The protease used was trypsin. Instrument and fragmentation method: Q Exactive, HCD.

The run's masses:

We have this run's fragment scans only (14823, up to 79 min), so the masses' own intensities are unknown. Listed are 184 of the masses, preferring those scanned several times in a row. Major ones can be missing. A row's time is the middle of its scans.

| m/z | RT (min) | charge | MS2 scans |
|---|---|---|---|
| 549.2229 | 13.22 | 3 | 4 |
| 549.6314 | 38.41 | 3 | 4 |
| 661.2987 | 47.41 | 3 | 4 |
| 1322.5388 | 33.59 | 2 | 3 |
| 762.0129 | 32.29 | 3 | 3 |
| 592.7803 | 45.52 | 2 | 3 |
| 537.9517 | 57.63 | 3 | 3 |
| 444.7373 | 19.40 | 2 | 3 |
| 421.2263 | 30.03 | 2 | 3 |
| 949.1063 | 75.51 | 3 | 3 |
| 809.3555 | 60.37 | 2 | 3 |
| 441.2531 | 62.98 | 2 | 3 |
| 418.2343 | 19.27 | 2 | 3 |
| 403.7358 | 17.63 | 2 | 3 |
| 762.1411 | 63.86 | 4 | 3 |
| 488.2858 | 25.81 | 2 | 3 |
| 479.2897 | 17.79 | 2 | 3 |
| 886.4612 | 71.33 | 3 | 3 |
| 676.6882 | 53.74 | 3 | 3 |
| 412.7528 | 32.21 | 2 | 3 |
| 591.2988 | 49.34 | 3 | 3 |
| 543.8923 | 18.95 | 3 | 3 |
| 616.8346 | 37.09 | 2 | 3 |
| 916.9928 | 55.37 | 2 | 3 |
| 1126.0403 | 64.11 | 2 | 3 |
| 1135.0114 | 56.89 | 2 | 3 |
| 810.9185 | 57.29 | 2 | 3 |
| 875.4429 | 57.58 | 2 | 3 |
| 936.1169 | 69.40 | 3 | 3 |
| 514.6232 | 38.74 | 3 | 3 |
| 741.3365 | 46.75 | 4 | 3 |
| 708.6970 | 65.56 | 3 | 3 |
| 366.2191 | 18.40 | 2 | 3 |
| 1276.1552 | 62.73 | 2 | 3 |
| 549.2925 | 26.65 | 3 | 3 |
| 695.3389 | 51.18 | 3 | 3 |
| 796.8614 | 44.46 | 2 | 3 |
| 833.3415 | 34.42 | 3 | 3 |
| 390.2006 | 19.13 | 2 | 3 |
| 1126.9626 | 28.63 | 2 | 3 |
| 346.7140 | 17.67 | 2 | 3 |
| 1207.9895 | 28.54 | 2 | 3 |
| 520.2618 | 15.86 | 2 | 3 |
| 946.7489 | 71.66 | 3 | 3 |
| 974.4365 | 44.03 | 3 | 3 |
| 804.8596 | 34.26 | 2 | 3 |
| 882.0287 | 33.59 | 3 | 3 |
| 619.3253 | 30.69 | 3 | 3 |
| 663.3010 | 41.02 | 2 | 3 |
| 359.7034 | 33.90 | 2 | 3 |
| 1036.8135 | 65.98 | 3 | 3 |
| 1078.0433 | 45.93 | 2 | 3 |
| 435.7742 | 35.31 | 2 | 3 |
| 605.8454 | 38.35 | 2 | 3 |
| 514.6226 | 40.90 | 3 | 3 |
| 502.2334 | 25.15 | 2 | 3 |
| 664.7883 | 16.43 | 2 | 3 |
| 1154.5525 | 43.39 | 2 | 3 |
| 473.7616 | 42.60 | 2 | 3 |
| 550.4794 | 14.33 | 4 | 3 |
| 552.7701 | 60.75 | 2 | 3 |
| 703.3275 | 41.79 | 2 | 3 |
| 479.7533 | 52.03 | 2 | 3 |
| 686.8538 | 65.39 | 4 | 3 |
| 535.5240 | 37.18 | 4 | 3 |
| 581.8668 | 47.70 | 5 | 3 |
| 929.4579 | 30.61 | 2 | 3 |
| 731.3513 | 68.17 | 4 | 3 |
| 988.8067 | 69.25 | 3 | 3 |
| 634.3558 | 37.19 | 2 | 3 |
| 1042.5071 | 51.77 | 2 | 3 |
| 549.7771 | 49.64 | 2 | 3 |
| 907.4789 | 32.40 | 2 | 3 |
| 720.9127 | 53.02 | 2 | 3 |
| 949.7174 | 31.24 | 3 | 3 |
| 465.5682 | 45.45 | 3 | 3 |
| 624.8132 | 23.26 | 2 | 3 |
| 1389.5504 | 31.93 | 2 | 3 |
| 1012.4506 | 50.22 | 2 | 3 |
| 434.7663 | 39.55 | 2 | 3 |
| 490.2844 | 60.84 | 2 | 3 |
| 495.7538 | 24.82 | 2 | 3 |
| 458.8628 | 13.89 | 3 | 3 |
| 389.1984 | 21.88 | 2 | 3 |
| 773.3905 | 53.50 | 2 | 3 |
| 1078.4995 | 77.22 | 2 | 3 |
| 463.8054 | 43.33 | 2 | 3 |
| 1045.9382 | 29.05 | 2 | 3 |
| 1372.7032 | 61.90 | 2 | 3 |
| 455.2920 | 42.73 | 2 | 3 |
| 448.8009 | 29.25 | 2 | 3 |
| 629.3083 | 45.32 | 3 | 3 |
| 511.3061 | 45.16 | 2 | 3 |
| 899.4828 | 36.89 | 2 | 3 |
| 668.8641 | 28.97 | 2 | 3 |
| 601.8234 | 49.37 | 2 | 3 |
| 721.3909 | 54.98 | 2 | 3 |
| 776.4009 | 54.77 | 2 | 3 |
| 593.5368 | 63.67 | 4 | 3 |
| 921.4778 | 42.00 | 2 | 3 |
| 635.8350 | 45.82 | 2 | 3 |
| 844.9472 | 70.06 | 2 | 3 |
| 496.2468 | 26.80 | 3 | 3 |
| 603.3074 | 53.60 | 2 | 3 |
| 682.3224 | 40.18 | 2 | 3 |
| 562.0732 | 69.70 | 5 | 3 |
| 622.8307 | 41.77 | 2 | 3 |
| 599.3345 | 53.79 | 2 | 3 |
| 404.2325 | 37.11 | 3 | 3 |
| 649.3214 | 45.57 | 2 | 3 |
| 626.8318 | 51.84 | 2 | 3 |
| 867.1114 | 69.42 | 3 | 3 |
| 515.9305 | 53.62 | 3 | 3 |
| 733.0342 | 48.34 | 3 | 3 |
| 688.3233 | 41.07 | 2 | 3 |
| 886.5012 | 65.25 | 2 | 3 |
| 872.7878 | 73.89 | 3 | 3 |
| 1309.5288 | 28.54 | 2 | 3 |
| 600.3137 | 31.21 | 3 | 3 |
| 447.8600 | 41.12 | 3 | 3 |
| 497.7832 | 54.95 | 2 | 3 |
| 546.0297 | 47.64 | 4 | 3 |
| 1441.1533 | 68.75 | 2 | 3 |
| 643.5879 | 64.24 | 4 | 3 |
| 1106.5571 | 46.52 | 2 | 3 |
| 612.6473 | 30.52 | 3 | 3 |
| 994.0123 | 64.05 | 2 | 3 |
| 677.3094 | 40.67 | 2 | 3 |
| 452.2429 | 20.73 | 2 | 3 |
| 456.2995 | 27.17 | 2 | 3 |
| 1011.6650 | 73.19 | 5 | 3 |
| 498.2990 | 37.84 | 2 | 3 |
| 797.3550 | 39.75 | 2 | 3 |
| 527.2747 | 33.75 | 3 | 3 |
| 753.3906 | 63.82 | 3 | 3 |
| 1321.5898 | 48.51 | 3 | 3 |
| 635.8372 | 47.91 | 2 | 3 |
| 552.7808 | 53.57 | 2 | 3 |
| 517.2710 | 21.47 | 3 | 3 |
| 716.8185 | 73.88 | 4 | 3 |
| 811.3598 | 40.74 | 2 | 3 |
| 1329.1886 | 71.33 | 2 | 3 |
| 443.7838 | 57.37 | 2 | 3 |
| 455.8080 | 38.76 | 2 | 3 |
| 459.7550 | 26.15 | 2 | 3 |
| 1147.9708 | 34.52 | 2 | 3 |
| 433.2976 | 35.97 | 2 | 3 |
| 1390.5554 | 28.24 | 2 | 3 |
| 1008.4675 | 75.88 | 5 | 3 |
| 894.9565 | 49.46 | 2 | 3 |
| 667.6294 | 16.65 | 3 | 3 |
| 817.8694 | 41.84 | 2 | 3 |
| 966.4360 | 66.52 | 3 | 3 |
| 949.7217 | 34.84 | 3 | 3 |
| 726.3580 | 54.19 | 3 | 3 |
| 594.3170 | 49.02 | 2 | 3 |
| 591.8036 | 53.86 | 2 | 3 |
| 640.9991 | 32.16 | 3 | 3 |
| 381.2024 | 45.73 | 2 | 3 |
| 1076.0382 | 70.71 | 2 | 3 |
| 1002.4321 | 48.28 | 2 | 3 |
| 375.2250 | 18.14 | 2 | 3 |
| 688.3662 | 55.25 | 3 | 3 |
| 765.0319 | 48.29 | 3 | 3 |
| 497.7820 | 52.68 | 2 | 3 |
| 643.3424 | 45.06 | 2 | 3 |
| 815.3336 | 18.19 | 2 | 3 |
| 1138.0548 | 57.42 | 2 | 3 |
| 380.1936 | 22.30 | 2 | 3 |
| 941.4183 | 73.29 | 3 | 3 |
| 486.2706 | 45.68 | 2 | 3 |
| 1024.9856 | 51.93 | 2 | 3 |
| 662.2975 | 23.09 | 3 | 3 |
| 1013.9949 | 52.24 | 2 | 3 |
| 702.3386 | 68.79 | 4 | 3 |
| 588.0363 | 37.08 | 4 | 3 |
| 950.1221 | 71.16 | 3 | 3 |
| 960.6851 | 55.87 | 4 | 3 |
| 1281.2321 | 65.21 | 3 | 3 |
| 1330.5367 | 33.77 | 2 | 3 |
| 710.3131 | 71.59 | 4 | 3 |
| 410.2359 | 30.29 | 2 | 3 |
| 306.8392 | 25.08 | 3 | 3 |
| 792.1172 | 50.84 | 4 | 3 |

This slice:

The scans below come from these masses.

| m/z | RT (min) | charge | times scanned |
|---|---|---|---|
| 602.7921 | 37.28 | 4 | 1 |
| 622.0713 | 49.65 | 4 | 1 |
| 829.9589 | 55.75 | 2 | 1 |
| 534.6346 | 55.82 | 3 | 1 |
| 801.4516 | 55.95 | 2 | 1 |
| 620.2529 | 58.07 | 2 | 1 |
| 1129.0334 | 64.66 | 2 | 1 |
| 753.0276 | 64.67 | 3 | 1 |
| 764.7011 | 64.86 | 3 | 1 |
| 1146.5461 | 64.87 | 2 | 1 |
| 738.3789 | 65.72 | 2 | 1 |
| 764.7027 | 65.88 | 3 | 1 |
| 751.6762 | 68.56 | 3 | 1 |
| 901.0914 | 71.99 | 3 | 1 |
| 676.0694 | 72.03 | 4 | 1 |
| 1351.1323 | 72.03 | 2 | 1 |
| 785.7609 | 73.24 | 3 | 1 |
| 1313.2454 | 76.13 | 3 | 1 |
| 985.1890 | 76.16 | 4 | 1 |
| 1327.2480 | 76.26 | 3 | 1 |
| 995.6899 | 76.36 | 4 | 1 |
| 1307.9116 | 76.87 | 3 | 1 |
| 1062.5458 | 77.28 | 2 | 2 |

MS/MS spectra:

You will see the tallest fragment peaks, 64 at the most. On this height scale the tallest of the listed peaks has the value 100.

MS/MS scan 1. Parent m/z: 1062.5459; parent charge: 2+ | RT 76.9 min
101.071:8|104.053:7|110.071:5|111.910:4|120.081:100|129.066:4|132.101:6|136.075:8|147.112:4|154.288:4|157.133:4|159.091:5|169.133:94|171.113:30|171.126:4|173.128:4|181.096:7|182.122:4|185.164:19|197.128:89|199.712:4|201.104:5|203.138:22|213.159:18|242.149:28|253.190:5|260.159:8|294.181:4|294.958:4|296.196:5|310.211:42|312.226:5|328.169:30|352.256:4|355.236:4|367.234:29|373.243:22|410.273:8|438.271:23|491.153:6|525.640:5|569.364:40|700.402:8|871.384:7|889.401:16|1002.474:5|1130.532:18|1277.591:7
Hits:
1. IVVC(cam)SENSLQFFMPVLGAL (99%)
Peak assignments:
* 120.081 = Imm-F
* 310.211 = int. PVL
* 569.364 = y6
* 328.169 = int. MPV
* 367.234 = int. PVLG
* 242.149 = y3-H2O
* 438.271 = int. PVLGA
* 373.243 = y4
* 203.138 = y2
* 185.164 = a2
* 213.159 = b2
* 1130.532 = b10
* 889.401 = b8
* 700.402 = y7
* 260.159 = y3
* 101.071 = Imm-Q
* 871.384 = b8-H2O
* 104.053 = Imm-M
* 132.101 = y1
* 491.153 = int. C(cam)SEN
* 1002.474 = b9
* 312.226 = b3

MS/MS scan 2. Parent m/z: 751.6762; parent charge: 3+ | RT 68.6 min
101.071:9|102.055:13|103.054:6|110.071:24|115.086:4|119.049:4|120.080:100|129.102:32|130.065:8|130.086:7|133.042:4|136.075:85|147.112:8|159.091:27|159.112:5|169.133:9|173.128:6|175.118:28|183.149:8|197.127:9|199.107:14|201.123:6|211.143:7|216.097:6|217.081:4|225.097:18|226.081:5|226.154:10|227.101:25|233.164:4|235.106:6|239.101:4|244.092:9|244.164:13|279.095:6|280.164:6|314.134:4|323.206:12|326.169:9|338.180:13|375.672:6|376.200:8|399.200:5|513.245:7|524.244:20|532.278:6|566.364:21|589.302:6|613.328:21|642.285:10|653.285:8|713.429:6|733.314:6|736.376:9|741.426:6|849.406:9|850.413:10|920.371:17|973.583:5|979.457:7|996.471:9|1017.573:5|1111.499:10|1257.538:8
Hits:
1. SHLPPGFNEYDFVPESFDR (99%)
Peak assignments:
* 120.080 = Imm-F
* 136.075 = Imm-Y
* 175.118 = y1
* 227.101 = int. PE
* 110.071 = Imm-H
* 524.244 = y4
* 225.097 = b2
* 199.107 = int. PE-CO
* 338.180 = b3
* 102.055 = Imm-E
* 850.413 = b8
* 1111.499 = y9
* 642.285 = int. PPGFNE
* 996.471 = y8
* 169.133 = int. VP-CO
* 326.169 = int. VPE
* 849.406 = y7
* 197.127 = int. VP
* 244.092 = int. NE
* 736.376 = b7
* 1257.538 = b11
* 183.149 = int. LP-CO
* 653.285 = y5
* 513.245 = int. PPGFN
* 979.457 = b9
* 211.143 = int. LP
* 375.672 = y6++
* 532.278 = b5
* 733.314 = y6-NH3
* 235.106 = int. SF
* 589.302 = b6
* 216.097 = int. NE-CO
* 279.095 = int. YD
* 399.200 = int. PPGF
* 226.081 = int. NE-H2O
* 217.081 = int. ES
* 314.134 = int. PES

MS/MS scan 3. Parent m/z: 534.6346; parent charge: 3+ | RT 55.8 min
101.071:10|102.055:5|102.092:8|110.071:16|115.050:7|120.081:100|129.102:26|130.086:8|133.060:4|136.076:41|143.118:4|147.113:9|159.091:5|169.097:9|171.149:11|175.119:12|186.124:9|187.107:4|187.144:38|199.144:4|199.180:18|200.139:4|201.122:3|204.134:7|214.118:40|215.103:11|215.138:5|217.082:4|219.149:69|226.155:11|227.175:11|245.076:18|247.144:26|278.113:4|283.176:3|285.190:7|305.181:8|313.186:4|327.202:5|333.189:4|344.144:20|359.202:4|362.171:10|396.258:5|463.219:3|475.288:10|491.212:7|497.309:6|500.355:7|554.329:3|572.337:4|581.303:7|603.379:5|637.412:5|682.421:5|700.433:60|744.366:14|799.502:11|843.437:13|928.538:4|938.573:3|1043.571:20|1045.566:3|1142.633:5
Hits:
1. GGVVFVDEVPKGLTGK (99%)
Peak assignments:
* 120.081 = Imm-F
* 700.433 = y7
* 214.118 = b3
* 129.102 = y1-H2O
* 344.144 = int. VDE
* 1043.571 = y10
* 799.502 = y8
* 362.171 = int. FVD
* 475.288 = y5
* 147.113 = y1
* 186.124 = a3
* 130.086 = y1-NH3
* 305.181 = y3
* 204.134 = y2
* 115.050 = b2
* 491.212 = int. FVDE
* 285.190 = a4
* 497.309 = int. PKGLT
* 1142.633 = y11
* 102.055 = Imm-E
* 603.379 = y6
* 682.421 = y7-H2O
* 396.258 = int. PKGL
* 928.538 = y9
* 313.186 = b4
* 187.107 = y2-NH3
* 554.329 = int. PKGLTG
* 283.176 = int. PKG
* 201.122 = y4-NH3++

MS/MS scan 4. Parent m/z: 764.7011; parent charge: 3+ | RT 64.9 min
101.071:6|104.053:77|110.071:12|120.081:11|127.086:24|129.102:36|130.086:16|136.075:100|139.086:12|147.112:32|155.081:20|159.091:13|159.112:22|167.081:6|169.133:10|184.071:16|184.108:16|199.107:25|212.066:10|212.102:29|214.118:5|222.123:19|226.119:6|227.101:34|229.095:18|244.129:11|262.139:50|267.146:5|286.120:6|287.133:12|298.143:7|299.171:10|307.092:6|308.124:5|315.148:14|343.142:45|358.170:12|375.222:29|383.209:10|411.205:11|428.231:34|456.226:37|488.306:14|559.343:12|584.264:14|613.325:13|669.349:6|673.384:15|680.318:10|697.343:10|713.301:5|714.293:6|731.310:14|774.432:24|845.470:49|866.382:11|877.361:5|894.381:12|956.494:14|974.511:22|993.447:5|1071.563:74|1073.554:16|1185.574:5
Hits:
1. (cam)-GPMIMSGYVNNPEATNALIDK (70%)
Peak assignments:
* 136.075 = Imm-Y
* 104.053 = Imm-M
* 1071.563 = y10
* 262.139 = y2
* 845.470 = y8
* 343.142 = b3
* 456.226 = b4
* 129.102 = y1-H2O
* 227.101 = int. PE
* 428.231 = a4
* 147.112 = y1
* 212.102 = b2
* 375.222 = y3
* 199.107 = int. PE-CO
* 774.432 = y7
* 974.511 = y9
* 130.086 = y1-NH3
* 184.108 = a2
* 673.384 = y6
* 315.148 = a3
* 488.306 = y4
* 584.264 = int. PEATNA
* 956.494 = y9-H2O
* 358.170 = int. ATNA
* 894.381 = b8
* 287.133 = int. ATN
* 559.343 = y5
* 244.129 = y2-H2O
* 866.382 = a8
* 299.171 = int. NAL
* 214.118 = int. VN
* 308.124 = int. SGY
* 713.301 = b7-H2O
* 993.447 = b9

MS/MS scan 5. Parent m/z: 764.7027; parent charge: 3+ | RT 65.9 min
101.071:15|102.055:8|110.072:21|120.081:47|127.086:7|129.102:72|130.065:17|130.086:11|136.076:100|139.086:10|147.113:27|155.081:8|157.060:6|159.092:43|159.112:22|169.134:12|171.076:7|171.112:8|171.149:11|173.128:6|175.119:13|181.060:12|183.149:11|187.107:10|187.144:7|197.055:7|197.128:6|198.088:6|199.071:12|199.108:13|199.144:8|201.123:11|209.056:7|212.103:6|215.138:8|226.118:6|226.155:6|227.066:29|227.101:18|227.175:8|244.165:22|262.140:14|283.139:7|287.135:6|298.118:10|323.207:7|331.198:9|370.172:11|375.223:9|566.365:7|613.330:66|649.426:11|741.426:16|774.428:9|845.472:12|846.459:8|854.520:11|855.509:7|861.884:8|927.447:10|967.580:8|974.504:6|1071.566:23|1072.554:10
Hits:
1. (cam)-GPMIMSGYVNNPEATNALIDK (30%)
Peak assignments:
* 136.076 = Imm-Y
* 129.102 = y1-H2O
* 147.113 = y1
* 1071.566 = y10
* 262.140 = y2
* 845.472 = y8
* 130.086 = y1-NH3
* 774.428 = y7
* 375.223 = y3
* 102.055 = Imm-E
* 212.103 = b2
* 287.135 = int. ATN

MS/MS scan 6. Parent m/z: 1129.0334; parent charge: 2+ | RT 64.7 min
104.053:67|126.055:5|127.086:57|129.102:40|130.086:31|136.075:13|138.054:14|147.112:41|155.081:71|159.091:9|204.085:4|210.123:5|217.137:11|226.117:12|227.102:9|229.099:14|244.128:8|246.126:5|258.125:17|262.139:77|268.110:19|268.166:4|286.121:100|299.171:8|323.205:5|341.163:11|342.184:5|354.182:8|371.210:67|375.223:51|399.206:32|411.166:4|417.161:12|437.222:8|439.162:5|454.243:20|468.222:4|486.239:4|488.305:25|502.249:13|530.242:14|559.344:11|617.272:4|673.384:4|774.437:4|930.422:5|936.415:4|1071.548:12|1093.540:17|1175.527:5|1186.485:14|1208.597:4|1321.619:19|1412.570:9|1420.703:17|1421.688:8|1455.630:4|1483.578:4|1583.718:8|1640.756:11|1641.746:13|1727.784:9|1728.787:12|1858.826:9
Hits:
1. GPMIMSGYVNNPEATNALIDK with a sodium ion in place of a proton (+21.982 Da); the site is not settled (90%)
Peak assignments:
* 286.121 = b3
* 262.139 = y2
* 155.081 = b2
* 104.053 = Imm-M
* 371.210 = a4
* 127.086 = a2
* 375.223 = y3
* 147.112 = y1
* 129.102 = y1-H2O
* 399.206 = b4
* 130.086 = y1-NH3
* 488.305 = y4
* 268.110 = b3-H2O
* 1321.619 = y12
* 1420.703 = y13
* 258.125 = a3
* 1093.540 = y10
* 530.242 = b5
* 229.099 = int. PM
* 502.249 = a5
* 136.075 = Imm-Y
* 559.344 = y5
* 1412.570 = b13
* 1858.826 = y17
* 299.171 = int. NAL
* 244.128 = y2-H2O
* 342.184 = int. PMI
* 439.162 = int. MSGY
* 673.384 = y6
* 936.415 = b9
* 774.437 = y7
* 617.272 = b6

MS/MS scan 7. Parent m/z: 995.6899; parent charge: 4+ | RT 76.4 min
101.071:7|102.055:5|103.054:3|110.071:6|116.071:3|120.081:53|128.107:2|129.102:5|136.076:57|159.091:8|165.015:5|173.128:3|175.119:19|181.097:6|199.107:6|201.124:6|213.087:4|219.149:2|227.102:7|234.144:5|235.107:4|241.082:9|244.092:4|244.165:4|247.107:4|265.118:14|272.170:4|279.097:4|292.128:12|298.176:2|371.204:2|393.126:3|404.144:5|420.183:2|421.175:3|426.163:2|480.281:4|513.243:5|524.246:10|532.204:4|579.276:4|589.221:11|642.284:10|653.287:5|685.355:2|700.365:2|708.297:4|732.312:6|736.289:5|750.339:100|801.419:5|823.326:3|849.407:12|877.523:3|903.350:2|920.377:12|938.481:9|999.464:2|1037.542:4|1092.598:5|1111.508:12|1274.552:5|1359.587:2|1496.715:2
Hits:
1. (ac)-TDYQGFQSM(ox)YTFVTSHLPPGFNEYDFVPESFDR (15%)
2. (ac)-TDYQGFQSMYTFVTSHLPP(ox)GFNEYDFVPESFDR (15%)
These differ only in where the modification sits.
Peak assignments (best match):
* 750.339 = y6
* 136.076 = Imm-Y
* 120.081 = Imm-F
* 175.119 = y1
* 265.118 = int. YT
* 849.407 = y7
* 1111.508 = y9
* 292.128 = int. YQ
* 589.221 = b5-H2O
* 524.246 = y4
* 642.284 = int. PPGFNE
* 241.082 = b2-H2O
* 101.071 = Imm-Q
* 227.102 = int. PE
* 110.071 = Imm-H
* 201.124 = int. VT
* 199.107 = int. PE-CO
* 653.287 = y5
* 102.055 = Imm-E
* 513.243 = int. PPGFN
* 404.144 = b3-H2O
* 736.289 = b6-H2O
* 708.297 = int. PGFNEY
* 247.107 = int. YT-H2O
* 244.092 = int. NE
* 532.204 = b4-H2O
* 235.107 = int. SF
* 279.097 = int. DY
* 173.128 = int. VT-CO
* 116.071 = a1
* 420.183 = y3-NH3
* 426.163 = int. YDF

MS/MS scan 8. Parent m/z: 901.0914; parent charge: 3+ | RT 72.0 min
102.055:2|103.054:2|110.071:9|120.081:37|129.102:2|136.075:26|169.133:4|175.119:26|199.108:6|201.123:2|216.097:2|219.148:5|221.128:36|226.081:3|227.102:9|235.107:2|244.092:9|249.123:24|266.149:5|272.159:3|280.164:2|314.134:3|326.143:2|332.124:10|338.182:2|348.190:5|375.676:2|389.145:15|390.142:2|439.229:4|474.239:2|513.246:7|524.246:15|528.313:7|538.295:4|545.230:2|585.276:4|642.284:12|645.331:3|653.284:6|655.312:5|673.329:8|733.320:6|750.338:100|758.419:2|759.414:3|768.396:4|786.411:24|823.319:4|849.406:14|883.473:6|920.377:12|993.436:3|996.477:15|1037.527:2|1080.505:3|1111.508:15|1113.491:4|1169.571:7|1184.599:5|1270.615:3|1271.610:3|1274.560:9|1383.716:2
Against scan 2, the neutral mass is about 448.25 Da heavier. Shared peaks include that scan's y1, y4, y5, y6++, y7, y8 and y9. Moved by the same mass: that scan's b2 to 673.329 (b6 here), b3 to 786.411 (b7 here), b6 to 1037.527 (b10 here), b7 to 1184.599 (b11 here).
Hits:
1. TFVTSHLPPGFNEYDFVPESFDR (99%)
Peak assignments:
* 750.338 = y6
* 120.081 = Imm-F
* 221.128 = a2
* 175.119 = y1
* 136.075 = Imm-Y
* 786.411 = b7
* 249.123 = b2
* 524.246 = y4
* 996.477 = y8
* 1111.508 = y9
* 849.406 = y7
* 642.284 = int. PPGFNE
* 110.071 = Imm-H
* 1274.560 = y10
* 227.102 = int. PE
* 244.092 = int. NE
* 673.329 = b6
* 513.246 = int. PPGFN
* 653.284 = y5
* 883.473 = b8
* 733.320 = y6-NH3
* 199.108 = int. PE-CO
* 1184.599 = b11
* 655.312 = b6-H2O
* 348.190 = b3
* 439.229 = int. TSHL
* 768.396 = b7-H2O
* 314.134 = int. PES
* 645.331 = a6
* 226.081 = int. NE-H2O
* 1080.505 = b19-H2O++
* 326.143 = int. TSH
* 758.419 = a7
* 545.230 = int. PGFNE
* 338.182 = int. SHL
* 235.107 = int. SF
* 1037.527 = b10
* 375.676 = y6++
* 216.097 = int. NE-CO
* 102.055 = Imm-E
* 201.123 = int. VT

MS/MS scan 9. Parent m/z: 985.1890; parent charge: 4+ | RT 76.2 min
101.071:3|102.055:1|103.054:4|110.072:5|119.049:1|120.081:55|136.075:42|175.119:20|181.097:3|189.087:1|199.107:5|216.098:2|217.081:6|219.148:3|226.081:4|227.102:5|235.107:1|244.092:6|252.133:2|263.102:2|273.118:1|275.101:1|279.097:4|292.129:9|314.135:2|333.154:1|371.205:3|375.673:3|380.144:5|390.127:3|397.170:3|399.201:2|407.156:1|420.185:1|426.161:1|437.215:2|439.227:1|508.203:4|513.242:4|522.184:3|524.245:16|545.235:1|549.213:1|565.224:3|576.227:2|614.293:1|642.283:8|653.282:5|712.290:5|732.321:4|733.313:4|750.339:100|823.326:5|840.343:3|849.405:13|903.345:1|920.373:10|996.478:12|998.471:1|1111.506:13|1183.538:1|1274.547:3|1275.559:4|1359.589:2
Compared with scan 8, this peptide measures about 1236.47 Da heavier. Shared peaks include scan 8's y4, y5, y6, y6++, y7, y8, y9 and y10.
Hits:
1. TDYQGFQSM(ox)YTFVTSHLPPGFNEYDFVPESFDR (85%)
Peak assignments:
* 750.339 = y6
* 120.081 = Imm-F
* 136.075 = Imm-Y
* 175.119 = y1
* 524.245 = y4
* 849.405 = y7
* 1111.506 = y9
* 996.478 = y8
* 292.129 = int. YQ
* 642.283 = int. PPGFNE
* 217.081 = b2
* 244.092 = int. NE
* 380.144 = b3
* 712.290 = b6
* 653.282 = y5
* 823.326 = b7-NH3
* 110.072 = Imm-H
* 199.107 = int. PE-CO
* 227.102 = int. PE
* 513.242 = int. PPGFN
* 733.313 = y6-NH3
* 279.097 = int. DY
* 508.203 = b4
* 732.321 = y6-H2O
* 226.081 = int. NE-H2O
* 1275.559 = y10 isotope
* 375.673 = y6++
* 840.343 = b7
* 565.224 = b5
* 101.071 = Imm-Q
* 1274.547 = y10
* 522.184 = int. NEYD
* 216.098 = int. QS
* 314.135 = int. PES
* 263.102 = int. DF
* 437.215 = y3
* 252.133 = int. PPG
* 576.227 = int. PESFD
* 399.201 = int. PPGF
* 235.107 = int. SF
* 426.161 = int. YDF
* 545.235 = int. PGFNE
* 102.055 = Imm-E
* 407.156 = int. DYQ
* 273.118 = y2-NH3
* 420.185 = y3-NH3
* 189.087 = a2
* 333.154 = int. QGF
* 439.227 = int. TSHL

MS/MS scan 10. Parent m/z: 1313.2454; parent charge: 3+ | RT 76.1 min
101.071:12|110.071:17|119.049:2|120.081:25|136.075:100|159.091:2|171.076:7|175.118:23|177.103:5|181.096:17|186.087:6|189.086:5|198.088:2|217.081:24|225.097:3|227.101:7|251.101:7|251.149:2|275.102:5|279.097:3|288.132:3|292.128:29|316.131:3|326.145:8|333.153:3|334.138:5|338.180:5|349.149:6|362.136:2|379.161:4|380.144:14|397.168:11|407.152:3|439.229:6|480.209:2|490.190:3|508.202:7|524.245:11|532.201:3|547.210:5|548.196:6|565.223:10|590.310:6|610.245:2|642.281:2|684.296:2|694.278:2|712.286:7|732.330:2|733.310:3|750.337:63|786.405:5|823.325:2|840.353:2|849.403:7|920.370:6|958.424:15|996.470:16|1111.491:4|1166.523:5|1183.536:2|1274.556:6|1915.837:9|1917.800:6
The same neutral mass as scan 9, in a different charge state and at about the same time. Recurring here: that scan's b7, y1, y4, y6, y7, y8, y9 and y10.
Hits:
1. TDYQGFQSM(ox)YTFVTSHLPPGFNEYDFVPESFDR (90%)
Peak assignments:
* 136.075 = Imm-Y
* 750.337 = y6
* 292.128 = int. YQ
* 120.081 = Imm-F
* 217.081 = b2
* 175.118 = y1
* 110.071 = Imm-H
* 996.470 = y8
* 958.424 = y16++
* 380.144 = b3
* 101.071 = Imm-Q
* 524.245 = y4
* 565.223 = b5
* 1915.837 = y16
* 326.145 = int. TSH
* 712.286 = b6
* 251.101 = int. DY-CO
* 849.403 = y7
* 227.101 = int. PE
* 508.202 = b4
* 439.229 = int. TSHL
* 349.149 = int. YQG
* 1274.556 = y10
* 548.196 = b5-NH3
* 186.087 = int. QG
* 189.086 = a2
* 338.180 = int. SHL
* 547.210 = b5-H2O
* 1111.491 = y9
* 225.097 = int. SH
* 279.097 = int. DY
* 333.153 = int. QGF
* 490.190 = b4-H2O
* 733.310 = y6-NH3
* 407.152 = int. DYQ
* 362.136 = b3-H2O
* 480.209 = a4
* 840.353 = b7
* 642.281 = int. PPGFNE
* 823.325 = b7-NH3
* 732.330 = y6-H2O
* 251.149 = int. HL
* 684.296 = a6
* 694.278 = b6-H2O

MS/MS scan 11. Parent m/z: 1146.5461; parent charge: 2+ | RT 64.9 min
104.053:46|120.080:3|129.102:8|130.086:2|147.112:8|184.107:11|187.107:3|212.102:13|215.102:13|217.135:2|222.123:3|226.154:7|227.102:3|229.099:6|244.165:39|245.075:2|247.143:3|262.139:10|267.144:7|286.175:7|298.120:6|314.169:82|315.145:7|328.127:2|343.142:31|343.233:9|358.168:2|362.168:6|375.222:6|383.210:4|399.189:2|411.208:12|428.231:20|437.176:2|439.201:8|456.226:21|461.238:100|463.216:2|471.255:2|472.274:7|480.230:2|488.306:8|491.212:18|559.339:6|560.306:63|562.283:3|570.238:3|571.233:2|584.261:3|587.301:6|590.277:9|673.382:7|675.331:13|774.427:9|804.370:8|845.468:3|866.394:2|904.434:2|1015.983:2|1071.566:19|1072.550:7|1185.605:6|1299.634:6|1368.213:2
Against scan 6, the neutral mass is about 35.03 Da heavier. Shared peaks include that scan's y1, y2, y3, y4, y5, y6 and y7.
Hits:
1. (cam)-GPMIMSGYVNNPEATNALIDK (70%)
Peak assignments:
* 104.053 = Imm-M
* 343.142 = b3
* 456.226 = b4
* 428.231 = a4
* 1071.566 = y10
* 212.102 = b2
* 184.107 = a2
* 262.139 = y2
* 774.427 = y7
* 488.306 = y4
* 147.112 = y1
* 129.102 = y1-H2O
* 673.382 = y6
* 315.145 = a3
* 1185.605 = y11
* 559.339 = y5
* 375.222 = y3
* 584.261 = int. PEATNA
* 845.468 = y8
* 130.086 = y1-NH3
* 358.168 = int. ATNA
* 399.189 = int. PEAT

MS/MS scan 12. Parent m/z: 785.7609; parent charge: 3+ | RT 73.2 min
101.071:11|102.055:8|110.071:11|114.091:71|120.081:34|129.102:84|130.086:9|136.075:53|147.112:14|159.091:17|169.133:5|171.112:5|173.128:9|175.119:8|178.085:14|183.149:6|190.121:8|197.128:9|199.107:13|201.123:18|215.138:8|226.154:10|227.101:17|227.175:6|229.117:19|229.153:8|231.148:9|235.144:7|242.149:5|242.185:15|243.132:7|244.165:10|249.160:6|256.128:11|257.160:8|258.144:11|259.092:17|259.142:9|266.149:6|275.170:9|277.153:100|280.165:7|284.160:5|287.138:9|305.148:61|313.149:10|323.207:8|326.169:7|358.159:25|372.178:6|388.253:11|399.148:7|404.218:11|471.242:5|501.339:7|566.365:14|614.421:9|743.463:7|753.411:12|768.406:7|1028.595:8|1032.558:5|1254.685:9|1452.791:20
Hits:
1. (ac)-VYVEELKPTPEGDLEILLQK (85%)
Peak assignments:
* 277.153 = a2
* 129.102 = y1-H2O
* 114.091 = a1
* 305.148 = b2
* 136.075 = Imm-Y
* 358.159 = int. VEE
* 1452.791 = y13
* 229.117 = int. VE
* 201.123 = int. VE-CO
* 227.101 = int. PE
* 259.092 = int. EE
* 242.185 = int. LK
* 147.112 = y1
* 199.107 = int. PT
* 258.144 = y2-NH3
* 388.253 = y3
* 101.071 = Imm-Q
* 404.218 = b3
* 226.154 = int. KP
* 287.138 = b2-H2O
* 275.170 = y2
* 614.421 = y5
* 130.086 = y1-NH3
* 1254.685 = y11
* 1028.595 = y9
* 257.160 = y2-H2O
* 215.138 = int. EL-CO
* 102.055 = Imm-E
* 399.148 = int. PEGD
* 501.339 = y4
* 743.463 = y6
* 243.132 = int. EL
* 372.178 = int. EEL
* 227.175 = int. IL
* 171.112 = int. PT-CO
* 242.149 = int. LQ
* 471.242 = int. VEEL

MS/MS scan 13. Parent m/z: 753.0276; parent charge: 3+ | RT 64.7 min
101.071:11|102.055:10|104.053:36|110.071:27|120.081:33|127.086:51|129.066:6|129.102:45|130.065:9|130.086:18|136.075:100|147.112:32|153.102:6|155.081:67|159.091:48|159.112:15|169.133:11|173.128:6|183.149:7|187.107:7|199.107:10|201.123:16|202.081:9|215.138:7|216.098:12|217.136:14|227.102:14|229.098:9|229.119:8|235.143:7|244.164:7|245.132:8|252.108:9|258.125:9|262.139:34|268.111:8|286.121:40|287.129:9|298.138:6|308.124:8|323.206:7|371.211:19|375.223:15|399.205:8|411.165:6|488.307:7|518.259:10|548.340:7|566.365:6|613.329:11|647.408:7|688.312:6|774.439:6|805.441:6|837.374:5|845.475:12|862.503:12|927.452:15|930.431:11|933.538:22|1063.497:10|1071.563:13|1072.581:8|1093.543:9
The same neutral mass as scan 6, at another charge and at about the same time. The peaks in common include that scan's b3, b4, y1, y2, y3, y4, y7 and y10.
Hits:
1. GPMIMSGYVNNPEATNALIDK with a sodium ion in place of a proton (+21.982 Da) (unlocalised) (90%)
Peak assignments:
* 136.075 = Imm-Y
* 155.081 = b2
* 127.086 = a2
* 129.102 = y1-H2O
* 286.121 = b3
* 104.053 = Imm-M
* 262.139 = y2
* 147.112 = y1
* 371.211 = a4
* 130.086 = y1-NH3
* 201.123 = int. ID-CO
* 375.223 = y3
* 217.136 = int. MI-CO
* 216.098 = int. TN
* 845.475 = y8
* 258.125 = a3
* 1093.543 = y10
* 229.098 = int. PM
* 399.205 = b4
* 245.132 = int. MI
* 268.111 = b3-H2O
* 229.119 = int. ID
* 308.124 = int. SGY
* 488.307 = y4
* 774.439 = y7

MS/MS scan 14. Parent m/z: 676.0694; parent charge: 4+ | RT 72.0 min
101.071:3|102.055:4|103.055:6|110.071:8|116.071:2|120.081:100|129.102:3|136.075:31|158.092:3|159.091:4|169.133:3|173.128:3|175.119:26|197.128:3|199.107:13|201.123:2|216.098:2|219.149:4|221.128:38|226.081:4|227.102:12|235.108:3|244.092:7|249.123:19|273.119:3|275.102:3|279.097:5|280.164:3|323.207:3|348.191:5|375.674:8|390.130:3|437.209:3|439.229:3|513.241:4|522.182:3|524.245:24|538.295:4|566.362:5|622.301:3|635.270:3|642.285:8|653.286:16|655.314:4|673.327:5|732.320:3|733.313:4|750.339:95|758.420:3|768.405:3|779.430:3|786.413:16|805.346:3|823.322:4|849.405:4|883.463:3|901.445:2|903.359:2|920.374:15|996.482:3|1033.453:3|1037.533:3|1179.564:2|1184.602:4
The same neutral mass as scan 8, in a different charge state and at about the same time. Shared peaks include that scan's b11, y1, y4, y5, y6, y6++, y7 and y8.
Hits:
1. TFVTSHLPPGFNEYDFVPESFDR (99%)
Peak assignments:
* 120.081 = Imm-F
* 750.339 = y6
* 221.128 = a2
* 136.075 = Imm-Y
* 175.119 = y1
* 524.245 = y4
* 249.123 = b2
* 786.413 = b7
* 653.286 = y5
* 199.107 = int. PE-CO
* 227.102 = int. PE
* 375.674 = y6++
* 110.071 = Imm-H
* 642.285 = int. PPGFNE
* 244.092 = int. NE
* 673.327 = b6
* 279.097 = int. YD
* 348.191 = b3
* 513.241 = int. PPGFN
* 849.405 = y7
* 655.314 = b6-H2O
* 102.055 = Imm-E
* 226.081 = int. NE-H2O
* 733.313 = y6-NH3
* 1184.602 = b11
* 883.463 = b8
* 235.108 = int. SF
* 273.119 = y2-NH3
* 635.270 = y5-H2O
* 1037.533 = b10
* 758.420 = a7
* 437.209 = y3
* 169.133 = int. VP-CO
* 768.405 = b7-H2O
* 996.482 = y8
* 158.092 = y1-NH3
* 522.182 = int. NEYD
* 732.320 = y6-H2O
* 173.128 = int. VT-CO
* 439.229 = int. TSHL
* 197.128 = int. VP
* 201.123 = int. VT
* 216.098 = int. NE-CO

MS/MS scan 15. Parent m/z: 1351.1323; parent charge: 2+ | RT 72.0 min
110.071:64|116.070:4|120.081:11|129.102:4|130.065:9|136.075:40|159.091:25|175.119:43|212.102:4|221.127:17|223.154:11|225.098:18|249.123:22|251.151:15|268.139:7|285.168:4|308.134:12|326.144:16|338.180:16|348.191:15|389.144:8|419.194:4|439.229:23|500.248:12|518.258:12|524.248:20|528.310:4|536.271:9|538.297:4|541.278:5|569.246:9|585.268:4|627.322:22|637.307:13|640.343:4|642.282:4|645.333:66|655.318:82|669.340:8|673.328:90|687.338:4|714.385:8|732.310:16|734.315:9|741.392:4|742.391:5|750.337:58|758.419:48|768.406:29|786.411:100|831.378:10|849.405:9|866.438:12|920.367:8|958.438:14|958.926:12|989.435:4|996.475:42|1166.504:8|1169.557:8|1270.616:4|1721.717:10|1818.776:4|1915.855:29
The same neutral mass as scan 14, in a different charge state and at about the same time. Recurring here: scan 14's b3, b6, b7, y1, y4, y6, y7 and y8.
Hits:
1. TFVTSHLPPGFNEYDFVPESFDR (99%)
Peak assignments:
* 786.411 = b7
* 673.328 = b6
* 655.318 = b6-H2O
* 645.333 = a6
* 110.071 = Imm-H
* 750.337 = y6
* 758.419 = a7
* 175.119 = y1
* 996.475 = y8
* 136.075 = Imm-Y
* 1915.855 = y16
* 768.406 = b7-H2O
* 439.229 = int. TSHL
* 249.123 = b2
* 524.248 = y4
* 225.098 = int. SH
* 221.127 = a2
* 338.180 = int. SHL
* 326.144 = int. TSH
* 348.191 = b3
* 251.151 = int. HL
* 958.438 = y16++
* 308.134 = int. TSH-H2O
* 518.258 = b5-H2O
* 120.081 = Imm-F
* 223.154 = int. HL-CO
* 1721.717 = y14
* 536.271 = b5
* 849.405 = y7
* 642.282 = int. PPGFNE
* 1818.776 = y15

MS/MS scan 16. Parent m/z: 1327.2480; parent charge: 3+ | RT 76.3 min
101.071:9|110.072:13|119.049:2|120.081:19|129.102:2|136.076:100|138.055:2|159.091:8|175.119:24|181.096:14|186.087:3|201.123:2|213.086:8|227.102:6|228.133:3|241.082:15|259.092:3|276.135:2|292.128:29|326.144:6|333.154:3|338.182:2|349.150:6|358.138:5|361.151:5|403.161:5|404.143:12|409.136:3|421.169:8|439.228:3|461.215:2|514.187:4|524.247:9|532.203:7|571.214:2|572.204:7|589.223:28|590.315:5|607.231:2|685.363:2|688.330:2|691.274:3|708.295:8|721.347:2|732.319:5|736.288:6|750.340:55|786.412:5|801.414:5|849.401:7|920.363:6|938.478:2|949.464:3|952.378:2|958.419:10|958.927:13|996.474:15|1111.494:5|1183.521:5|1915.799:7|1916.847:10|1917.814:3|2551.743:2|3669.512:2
Hits:
1. (ac)-TDYQGFQSM(ox)YTFVTSHLPPGFNEYDFVPESFDR (30%)
Peak assignments:
* 136.076 = Imm-Y
* 750.340 = y6
* 292.128 = int. YQ
* 589.223 = b5-H2O
* 175.119 = y1
* 120.081 = Imm-F
* 996.474 = y8
* 241.082 = b2-H2O
* 110.072 = Imm-H
* 958.927 = y16++ isotope
* 404.143 = b3-H2O
* 958.419 = y16++
* 524.247 = y4
* 101.071 = Imm-Q
* 708.295 = int. PGFNEY
* 532.203 = b4-H2O
* 849.401 = y7
* 349.150 = int. YQG
* 227.102 = int. PE
* 736.288 = b6-H2O
* 326.144 = int. TSH
* 1111.494 = y9
* 732.319 = y6-H2O
* 439.228 = int. TSHL
* 259.092 = b2
* 333.154 = int. QGF
* 186.087 = int. QG
* 201.123 = int. VT
* 461.215 = int. QGFQ
* 952.378 = b8-NH3
* 338.182 = int. SHL
* 607.231 = b5
* 276.135 = int. FQ

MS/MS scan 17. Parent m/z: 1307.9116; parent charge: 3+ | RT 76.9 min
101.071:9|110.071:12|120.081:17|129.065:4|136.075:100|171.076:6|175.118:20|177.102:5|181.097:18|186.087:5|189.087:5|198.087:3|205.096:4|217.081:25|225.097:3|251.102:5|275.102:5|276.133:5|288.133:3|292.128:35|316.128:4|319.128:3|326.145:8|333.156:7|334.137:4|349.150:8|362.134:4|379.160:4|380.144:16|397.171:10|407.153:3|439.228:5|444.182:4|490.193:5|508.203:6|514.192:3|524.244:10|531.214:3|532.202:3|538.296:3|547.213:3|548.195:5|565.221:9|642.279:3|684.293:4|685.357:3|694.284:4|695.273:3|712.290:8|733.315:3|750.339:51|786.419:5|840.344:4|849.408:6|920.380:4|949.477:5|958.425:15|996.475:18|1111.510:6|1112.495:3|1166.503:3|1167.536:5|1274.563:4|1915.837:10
Against scan 10, the neutral mass is about 16.00 Da lighter. Recurring here: scan 10's y4, y6, y7, y8, y9, y10, y16 and y16++.
Hits:
1. TDYQGFQSMYTFVTSHLPPGFNEYDFVPESFDR (90%)
Peak assignments:
* 136.075 = Imm-Y
* 750.339 = y6
* 292.128 = int. YQ
* 217.081 = b2
* 175.118 = y1
* 996.475 = y8
* 120.081 = Imm-F
* 380.144 = b3
* 958.425 = y16++
* 110.071 = Imm-H
* 1915.837 = y16
* 524.244 = y4
* 101.071 = Imm-Q
* 565.221 = b5
* 712.290 = b6
* 349.150 = int. YQG
* 326.145 = int. TSH
* 333.156 = int. QGF
* 508.203 = b4
* 849.408 = y7
* 1111.510 = y9
* 439.228 = int. TSHL
* 186.087 = int. QG
* 276.133 = int. FQ
* 490.193 = b4-H2O
* 189.087 = a2
* 177.102 = int. GF-CO
* 548.195 = b5-NH3
* 694.284 = b6-H2O
* 1274.563 = y10
* 362.134 = b3-H2O
* 205.096 = int. GF
* 840.344 = b7
* 684.293 = a6
* 733.315 = y6-NH3
* 225.097 = int. SH
* 547.213 = b5-H2O
* 407.153 = int. DYQ

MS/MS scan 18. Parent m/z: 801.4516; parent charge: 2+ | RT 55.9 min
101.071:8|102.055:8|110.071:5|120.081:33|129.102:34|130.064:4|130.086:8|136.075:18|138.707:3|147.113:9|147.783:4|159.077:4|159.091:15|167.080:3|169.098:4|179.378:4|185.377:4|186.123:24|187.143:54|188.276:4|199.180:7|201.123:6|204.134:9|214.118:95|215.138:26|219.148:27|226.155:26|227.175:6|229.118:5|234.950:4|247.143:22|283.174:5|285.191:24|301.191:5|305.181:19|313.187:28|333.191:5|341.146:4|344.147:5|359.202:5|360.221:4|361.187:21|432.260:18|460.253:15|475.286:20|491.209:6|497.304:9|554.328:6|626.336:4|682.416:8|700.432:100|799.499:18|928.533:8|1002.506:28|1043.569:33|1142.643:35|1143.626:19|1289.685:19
The same neutral mass as scan 3, in a different charge state and at about the same time. The peaks in common include that scan's y1, y2, y3, y5, y7, y8, y10 and y11.
Hits:
1. GGVVFVDEVPKGLTGK (99%)
Peak assignments:
* 700.432 = y7
* 214.118 = b3
* 187.143 = int. LT-CO
* 1142.643 = y11
* 129.102 = y1-H2O
* 1043.569 = y10
* 120.081 = Imm-F
* 313.187 = b4
* 219.148 = int. VF-CO
* 226.155 = int. PK
* 215.138 = int. LT
* 186.123 = a3
* 285.191 = a4
* 247.143 = int. VF
* 475.286 = y5
* 305.181 = y3
* 799.499 = y8
* 432.260 = a5
* 460.253 = b5
* 204.134 = y2
* 147.113 = y1
* 497.304 = int. PKGLT
* 682.416 = y7-H2O
* 102.055 = Imm-E
* 130.086 = y1-NH3
* 491.209 = int. FVDE
* 201.123 = int. EV-CO
* 554.328 = int. PKGLTG
* 229.118 = int. EV
* 283.174 = int. PKG
* 159.077 = int. TG

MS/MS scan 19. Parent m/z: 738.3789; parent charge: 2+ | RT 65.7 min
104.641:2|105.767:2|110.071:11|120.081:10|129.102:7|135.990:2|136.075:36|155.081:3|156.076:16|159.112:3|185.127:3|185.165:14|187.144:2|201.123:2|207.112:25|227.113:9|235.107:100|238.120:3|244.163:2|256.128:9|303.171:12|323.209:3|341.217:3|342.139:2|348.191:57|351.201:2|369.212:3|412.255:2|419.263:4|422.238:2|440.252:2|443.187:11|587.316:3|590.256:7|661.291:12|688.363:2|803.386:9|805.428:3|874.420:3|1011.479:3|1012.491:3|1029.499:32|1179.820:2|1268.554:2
Hits:
1. YALVPGTIAFTDAH (99%)
Peak assignments:
* 235.107 = b2
* 348.191 = b3
* 136.075 = Imm-Y
* 1029.499 = y10
* 207.112 = a2
* 156.076 = y1
* 661.291 = y6
* 110.071 = Imm-H
* 443.187 = y4
* 120.081 = Imm-F
* 256.128 = int. PGT
* 227.113 = y2
* 590.256 = y5
* 185.127 = int. AL
* 369.212 = int. PGTI
* 155.081 = int. PG
* 587.316 = int. PGTIAF
* 238.120 = int. PGT-H2O
* 1012.491 = y10-H2O isotope
* 1011.479 = y10-H2O
* 440.252 = int. PGTIA
* 342.139 = y3

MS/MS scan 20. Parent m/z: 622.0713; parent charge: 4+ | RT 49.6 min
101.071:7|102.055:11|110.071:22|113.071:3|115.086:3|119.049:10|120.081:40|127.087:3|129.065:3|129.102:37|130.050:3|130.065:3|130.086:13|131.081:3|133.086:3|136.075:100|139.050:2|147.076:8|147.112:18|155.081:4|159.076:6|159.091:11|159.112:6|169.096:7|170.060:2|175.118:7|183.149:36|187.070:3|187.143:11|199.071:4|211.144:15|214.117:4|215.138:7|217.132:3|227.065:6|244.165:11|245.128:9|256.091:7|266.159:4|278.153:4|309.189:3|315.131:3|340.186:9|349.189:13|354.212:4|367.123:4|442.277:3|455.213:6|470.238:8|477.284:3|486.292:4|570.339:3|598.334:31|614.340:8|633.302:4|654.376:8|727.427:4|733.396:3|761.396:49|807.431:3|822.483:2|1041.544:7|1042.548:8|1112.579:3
Hits:
1. KGPAPFYPLEDGTAGEQLHKAMK (99%)
Peak assignments:
* 136.075 = Imm-Y
* 761.396 = b7
* 120.081 = Imm-F
* 129.102 = y1-H2O
* 183.149 = int. PL-CO
* 598.334 = b6
* 110.071 = Imm-H
* 147.112 = y1
* 211.144 = int. PL
* 349.189 = y3
* 130.086 = y1-NH3
* 102.055 = Imm-E
* 340.186 = int. PLE
* 245.128 = int. PF
* 614.340 = y5
* 1042.548 = y9 isotope
* 101.071 = Imm-Q
* 1041.544 = y9
* 169.096 = b2-NH3
* 159.076 = int. GT
* 455.213 = int. PLED
* 354.212 = b4
* 266.159 = int. HK
* 155.081 = int. GP
* 278.153 = y2
* 727.427 = y6
* 131.081 = int. GT-CO
* 127.087 = int. GP-CO
* 217.132 = b5-H2O++
* 570.339 = a6
* 315.131 = int. GEQ
* 477.284 = y4
* 187.070 = int. GE
* 1112.579 = y10
* 733.396 = a7
* 133.086 = b3-H2O++
* 129.065 = int. AG

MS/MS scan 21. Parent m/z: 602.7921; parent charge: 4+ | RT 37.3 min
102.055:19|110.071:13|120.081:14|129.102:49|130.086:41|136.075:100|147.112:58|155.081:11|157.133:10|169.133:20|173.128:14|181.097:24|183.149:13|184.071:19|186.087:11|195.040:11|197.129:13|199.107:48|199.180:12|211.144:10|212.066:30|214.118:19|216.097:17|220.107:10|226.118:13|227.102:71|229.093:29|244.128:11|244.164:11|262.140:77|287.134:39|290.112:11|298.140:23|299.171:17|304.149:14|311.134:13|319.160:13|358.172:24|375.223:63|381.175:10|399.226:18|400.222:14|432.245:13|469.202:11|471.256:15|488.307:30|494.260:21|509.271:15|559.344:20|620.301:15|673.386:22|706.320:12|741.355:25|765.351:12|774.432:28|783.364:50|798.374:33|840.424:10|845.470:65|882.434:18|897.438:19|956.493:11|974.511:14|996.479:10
Hits:
1. RGPMIM(ox)SGYVNDPEATNALIDK (55%)
2. RGPM(ox)IMSGYVNDPEATNALIDK (30%)
These differ only in where the modification sits.
Peak assignments (best match):
* 136.075 = Imm-Y
* 262.140 = y2
* 845.470 = y8
* 375.223 = y3
* 147.112 = y1
* 129.102 = y1-H2O
* 130.086 = y1-NH3
* 287.134 = int. ATN
* 488.307 = y4
* 774.432 = y7
* 358.172 = int. ATNA
* 298.140 = int. PEA
* 673.386 = y6
* 559.344 = y5
* 102.055 = Imm-E
* 299.171 = int. NAL
* 974.511 = y9
* 244.128 = y2-H2O

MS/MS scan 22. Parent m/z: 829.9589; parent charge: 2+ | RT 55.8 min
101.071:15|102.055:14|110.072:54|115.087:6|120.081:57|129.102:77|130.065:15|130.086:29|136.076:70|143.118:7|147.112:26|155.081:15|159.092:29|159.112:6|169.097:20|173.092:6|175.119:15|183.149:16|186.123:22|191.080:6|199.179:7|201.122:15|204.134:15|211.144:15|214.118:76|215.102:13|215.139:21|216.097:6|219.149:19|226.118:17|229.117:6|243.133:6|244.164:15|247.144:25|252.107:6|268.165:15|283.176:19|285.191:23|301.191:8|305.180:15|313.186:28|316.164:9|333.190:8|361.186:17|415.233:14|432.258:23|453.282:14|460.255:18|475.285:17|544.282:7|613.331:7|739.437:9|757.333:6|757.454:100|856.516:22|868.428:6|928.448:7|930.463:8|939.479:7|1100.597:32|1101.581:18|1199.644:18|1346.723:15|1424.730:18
Against scan 18, the neutral mass is about 57.01 Da heavier. Shared peaks include scan 18's b3, b4, b5, y1, y2, y3 and y5. Shifted by that mass: scan 18's y7 to 757.454, y8 to 856.516, y10 to 1100.597.
Hits:
1. GGVVFVDEVPK(cam)GLTGK (75%)
Peak assignments:
* 757.454 = y7
* 129.102 = y1-H2O
* 214.118 = b3
* 120.081 = Imm-F
* 1100.597 = y10
* 130.086 = y1-NH3
* 313.186 = b4
* 147.112 = y1
* 285.191 = a4
* 432.258 = a5
* 186.123 = a3
* 856.516 = y8
* 460.255 = b5
* 475.285 = y5
* 204.134 = y2
* 305.180 = y3
* 1346.723 = y12
* 453.282 = int. PK(cam)GL
* 102.055 = Imm-E
* 739.437 = y7-H2O

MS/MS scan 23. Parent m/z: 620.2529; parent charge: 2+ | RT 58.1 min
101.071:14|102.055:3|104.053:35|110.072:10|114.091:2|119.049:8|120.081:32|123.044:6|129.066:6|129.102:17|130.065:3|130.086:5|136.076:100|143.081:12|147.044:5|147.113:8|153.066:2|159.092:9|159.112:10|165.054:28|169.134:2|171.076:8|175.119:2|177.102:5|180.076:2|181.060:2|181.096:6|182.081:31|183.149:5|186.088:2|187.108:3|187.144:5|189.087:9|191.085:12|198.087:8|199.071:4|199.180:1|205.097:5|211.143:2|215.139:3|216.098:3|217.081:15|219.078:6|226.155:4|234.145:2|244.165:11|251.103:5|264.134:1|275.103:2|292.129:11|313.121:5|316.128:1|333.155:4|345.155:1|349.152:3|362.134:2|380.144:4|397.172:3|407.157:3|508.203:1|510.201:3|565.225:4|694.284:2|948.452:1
Against scan 17, this peptide measures about 2682.22 Da lighter. Shared peaks include that scan's b2, b3, b4 and b5.
Hits:
1. TDYQGFQSMY (99%)
Peak assignments:
* 136.076 = Imm-Y
* 104.053 = Imm-M
* 120.081 = Imm-F
* 182.081 = y1
* 217.081 = b2
* 101.071 = Imm-Q
* 191.085 = int. SM-CO
* 292.129 = int. YQ
* 189.087 = a2
* 198.087 = int. QS-H2O
* 219.078 = int. SM
* 177.102 = int. GF-CO
* 205.097 = int. GF
* 313.121 = y2
* 565.225 = b5
* 333.155 = int. QGF
* 199.071 = b2-H2O
* 380.144 = b3
* 216.098 = int. QS
* 349.152 = int. YQG
* 510.201 = y4-H2O
* 407.157 = int. DYQ
* 362.134 = b3-H2O
* 186.088 = int. QG
* 694.284 = b6-H2O
* 264.134 = int. YQ-CO
* 508.203 = b4

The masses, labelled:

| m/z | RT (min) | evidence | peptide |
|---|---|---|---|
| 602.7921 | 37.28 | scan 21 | RGPMIM(ox)SGYVNDPEATNALIDK (site uncertain) |
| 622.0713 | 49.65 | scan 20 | KGPAPFYPLEDGTAGEQLHKAMK |
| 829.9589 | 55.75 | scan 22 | GGVVFVDEVPK(cam)GLTGK (uncertain) |
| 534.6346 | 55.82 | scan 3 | GGVVFVDEVPKGLTGK |
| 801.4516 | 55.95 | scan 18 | GGVVFVDEVPKGLTGK |
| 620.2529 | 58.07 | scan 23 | TDYQGFQSMY |
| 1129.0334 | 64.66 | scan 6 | GPMIMSGYVNNPEATNALIDK with a sodium ion in place of a proton (+21.982 Da); the site is not settled |
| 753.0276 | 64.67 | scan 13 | GPMIMSGYVNNPEATNALIDK with a sodium ion in place of a proton (+21.982 Da) (unlocalised) |
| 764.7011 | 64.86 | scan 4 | (cam)-GPMIMSGYVNNPEATNALIDK (uncertain) |
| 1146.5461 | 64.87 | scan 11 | (cam)-GPMIMSGYVNNPEATNALIDK (uncertain) |
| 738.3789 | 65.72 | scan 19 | YALVPGTIAFTDAH |
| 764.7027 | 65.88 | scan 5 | (cam)-GPMIMSGYVNNPEATNALIDK (only a guess) |
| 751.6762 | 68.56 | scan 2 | SHLPPGFNEYDFVPESFDR |
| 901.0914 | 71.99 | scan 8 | TFVTSHLPPGFNEYDFVPESFDR |
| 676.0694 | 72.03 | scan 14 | TFVTSHLPPGFNEYDFVPESFDR |
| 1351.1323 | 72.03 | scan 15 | TFVTSHLPPGFNEYDFVPESFDR |
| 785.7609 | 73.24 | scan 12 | (ac)-VYVEELKPTPEGDLEILLQK |
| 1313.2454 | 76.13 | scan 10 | TDYQGFQSM(ox)YTFVTSHLPPGFNEYDFVPESFDR |
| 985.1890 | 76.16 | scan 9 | TDYQGFQSM(ox)YTFVTSHLPPGFNEYDFVPESFDR |
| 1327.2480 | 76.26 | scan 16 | (ac)-TDYQGFQSM(ox)YTFVTSHLPPGFNEYDFVPESFDR (only a guess) |
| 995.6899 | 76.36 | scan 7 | (ac)-TDYQGFQSM(ox)YTFVTSHLPPGFNEYDFVPESFDR (only a guess) |
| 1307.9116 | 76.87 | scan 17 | TDYQGFQSMYTFVTSHLPPGFNEYDFVPESFDR |
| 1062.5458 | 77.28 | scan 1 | IVVC(cam)SENSLQFFMPVLGAL |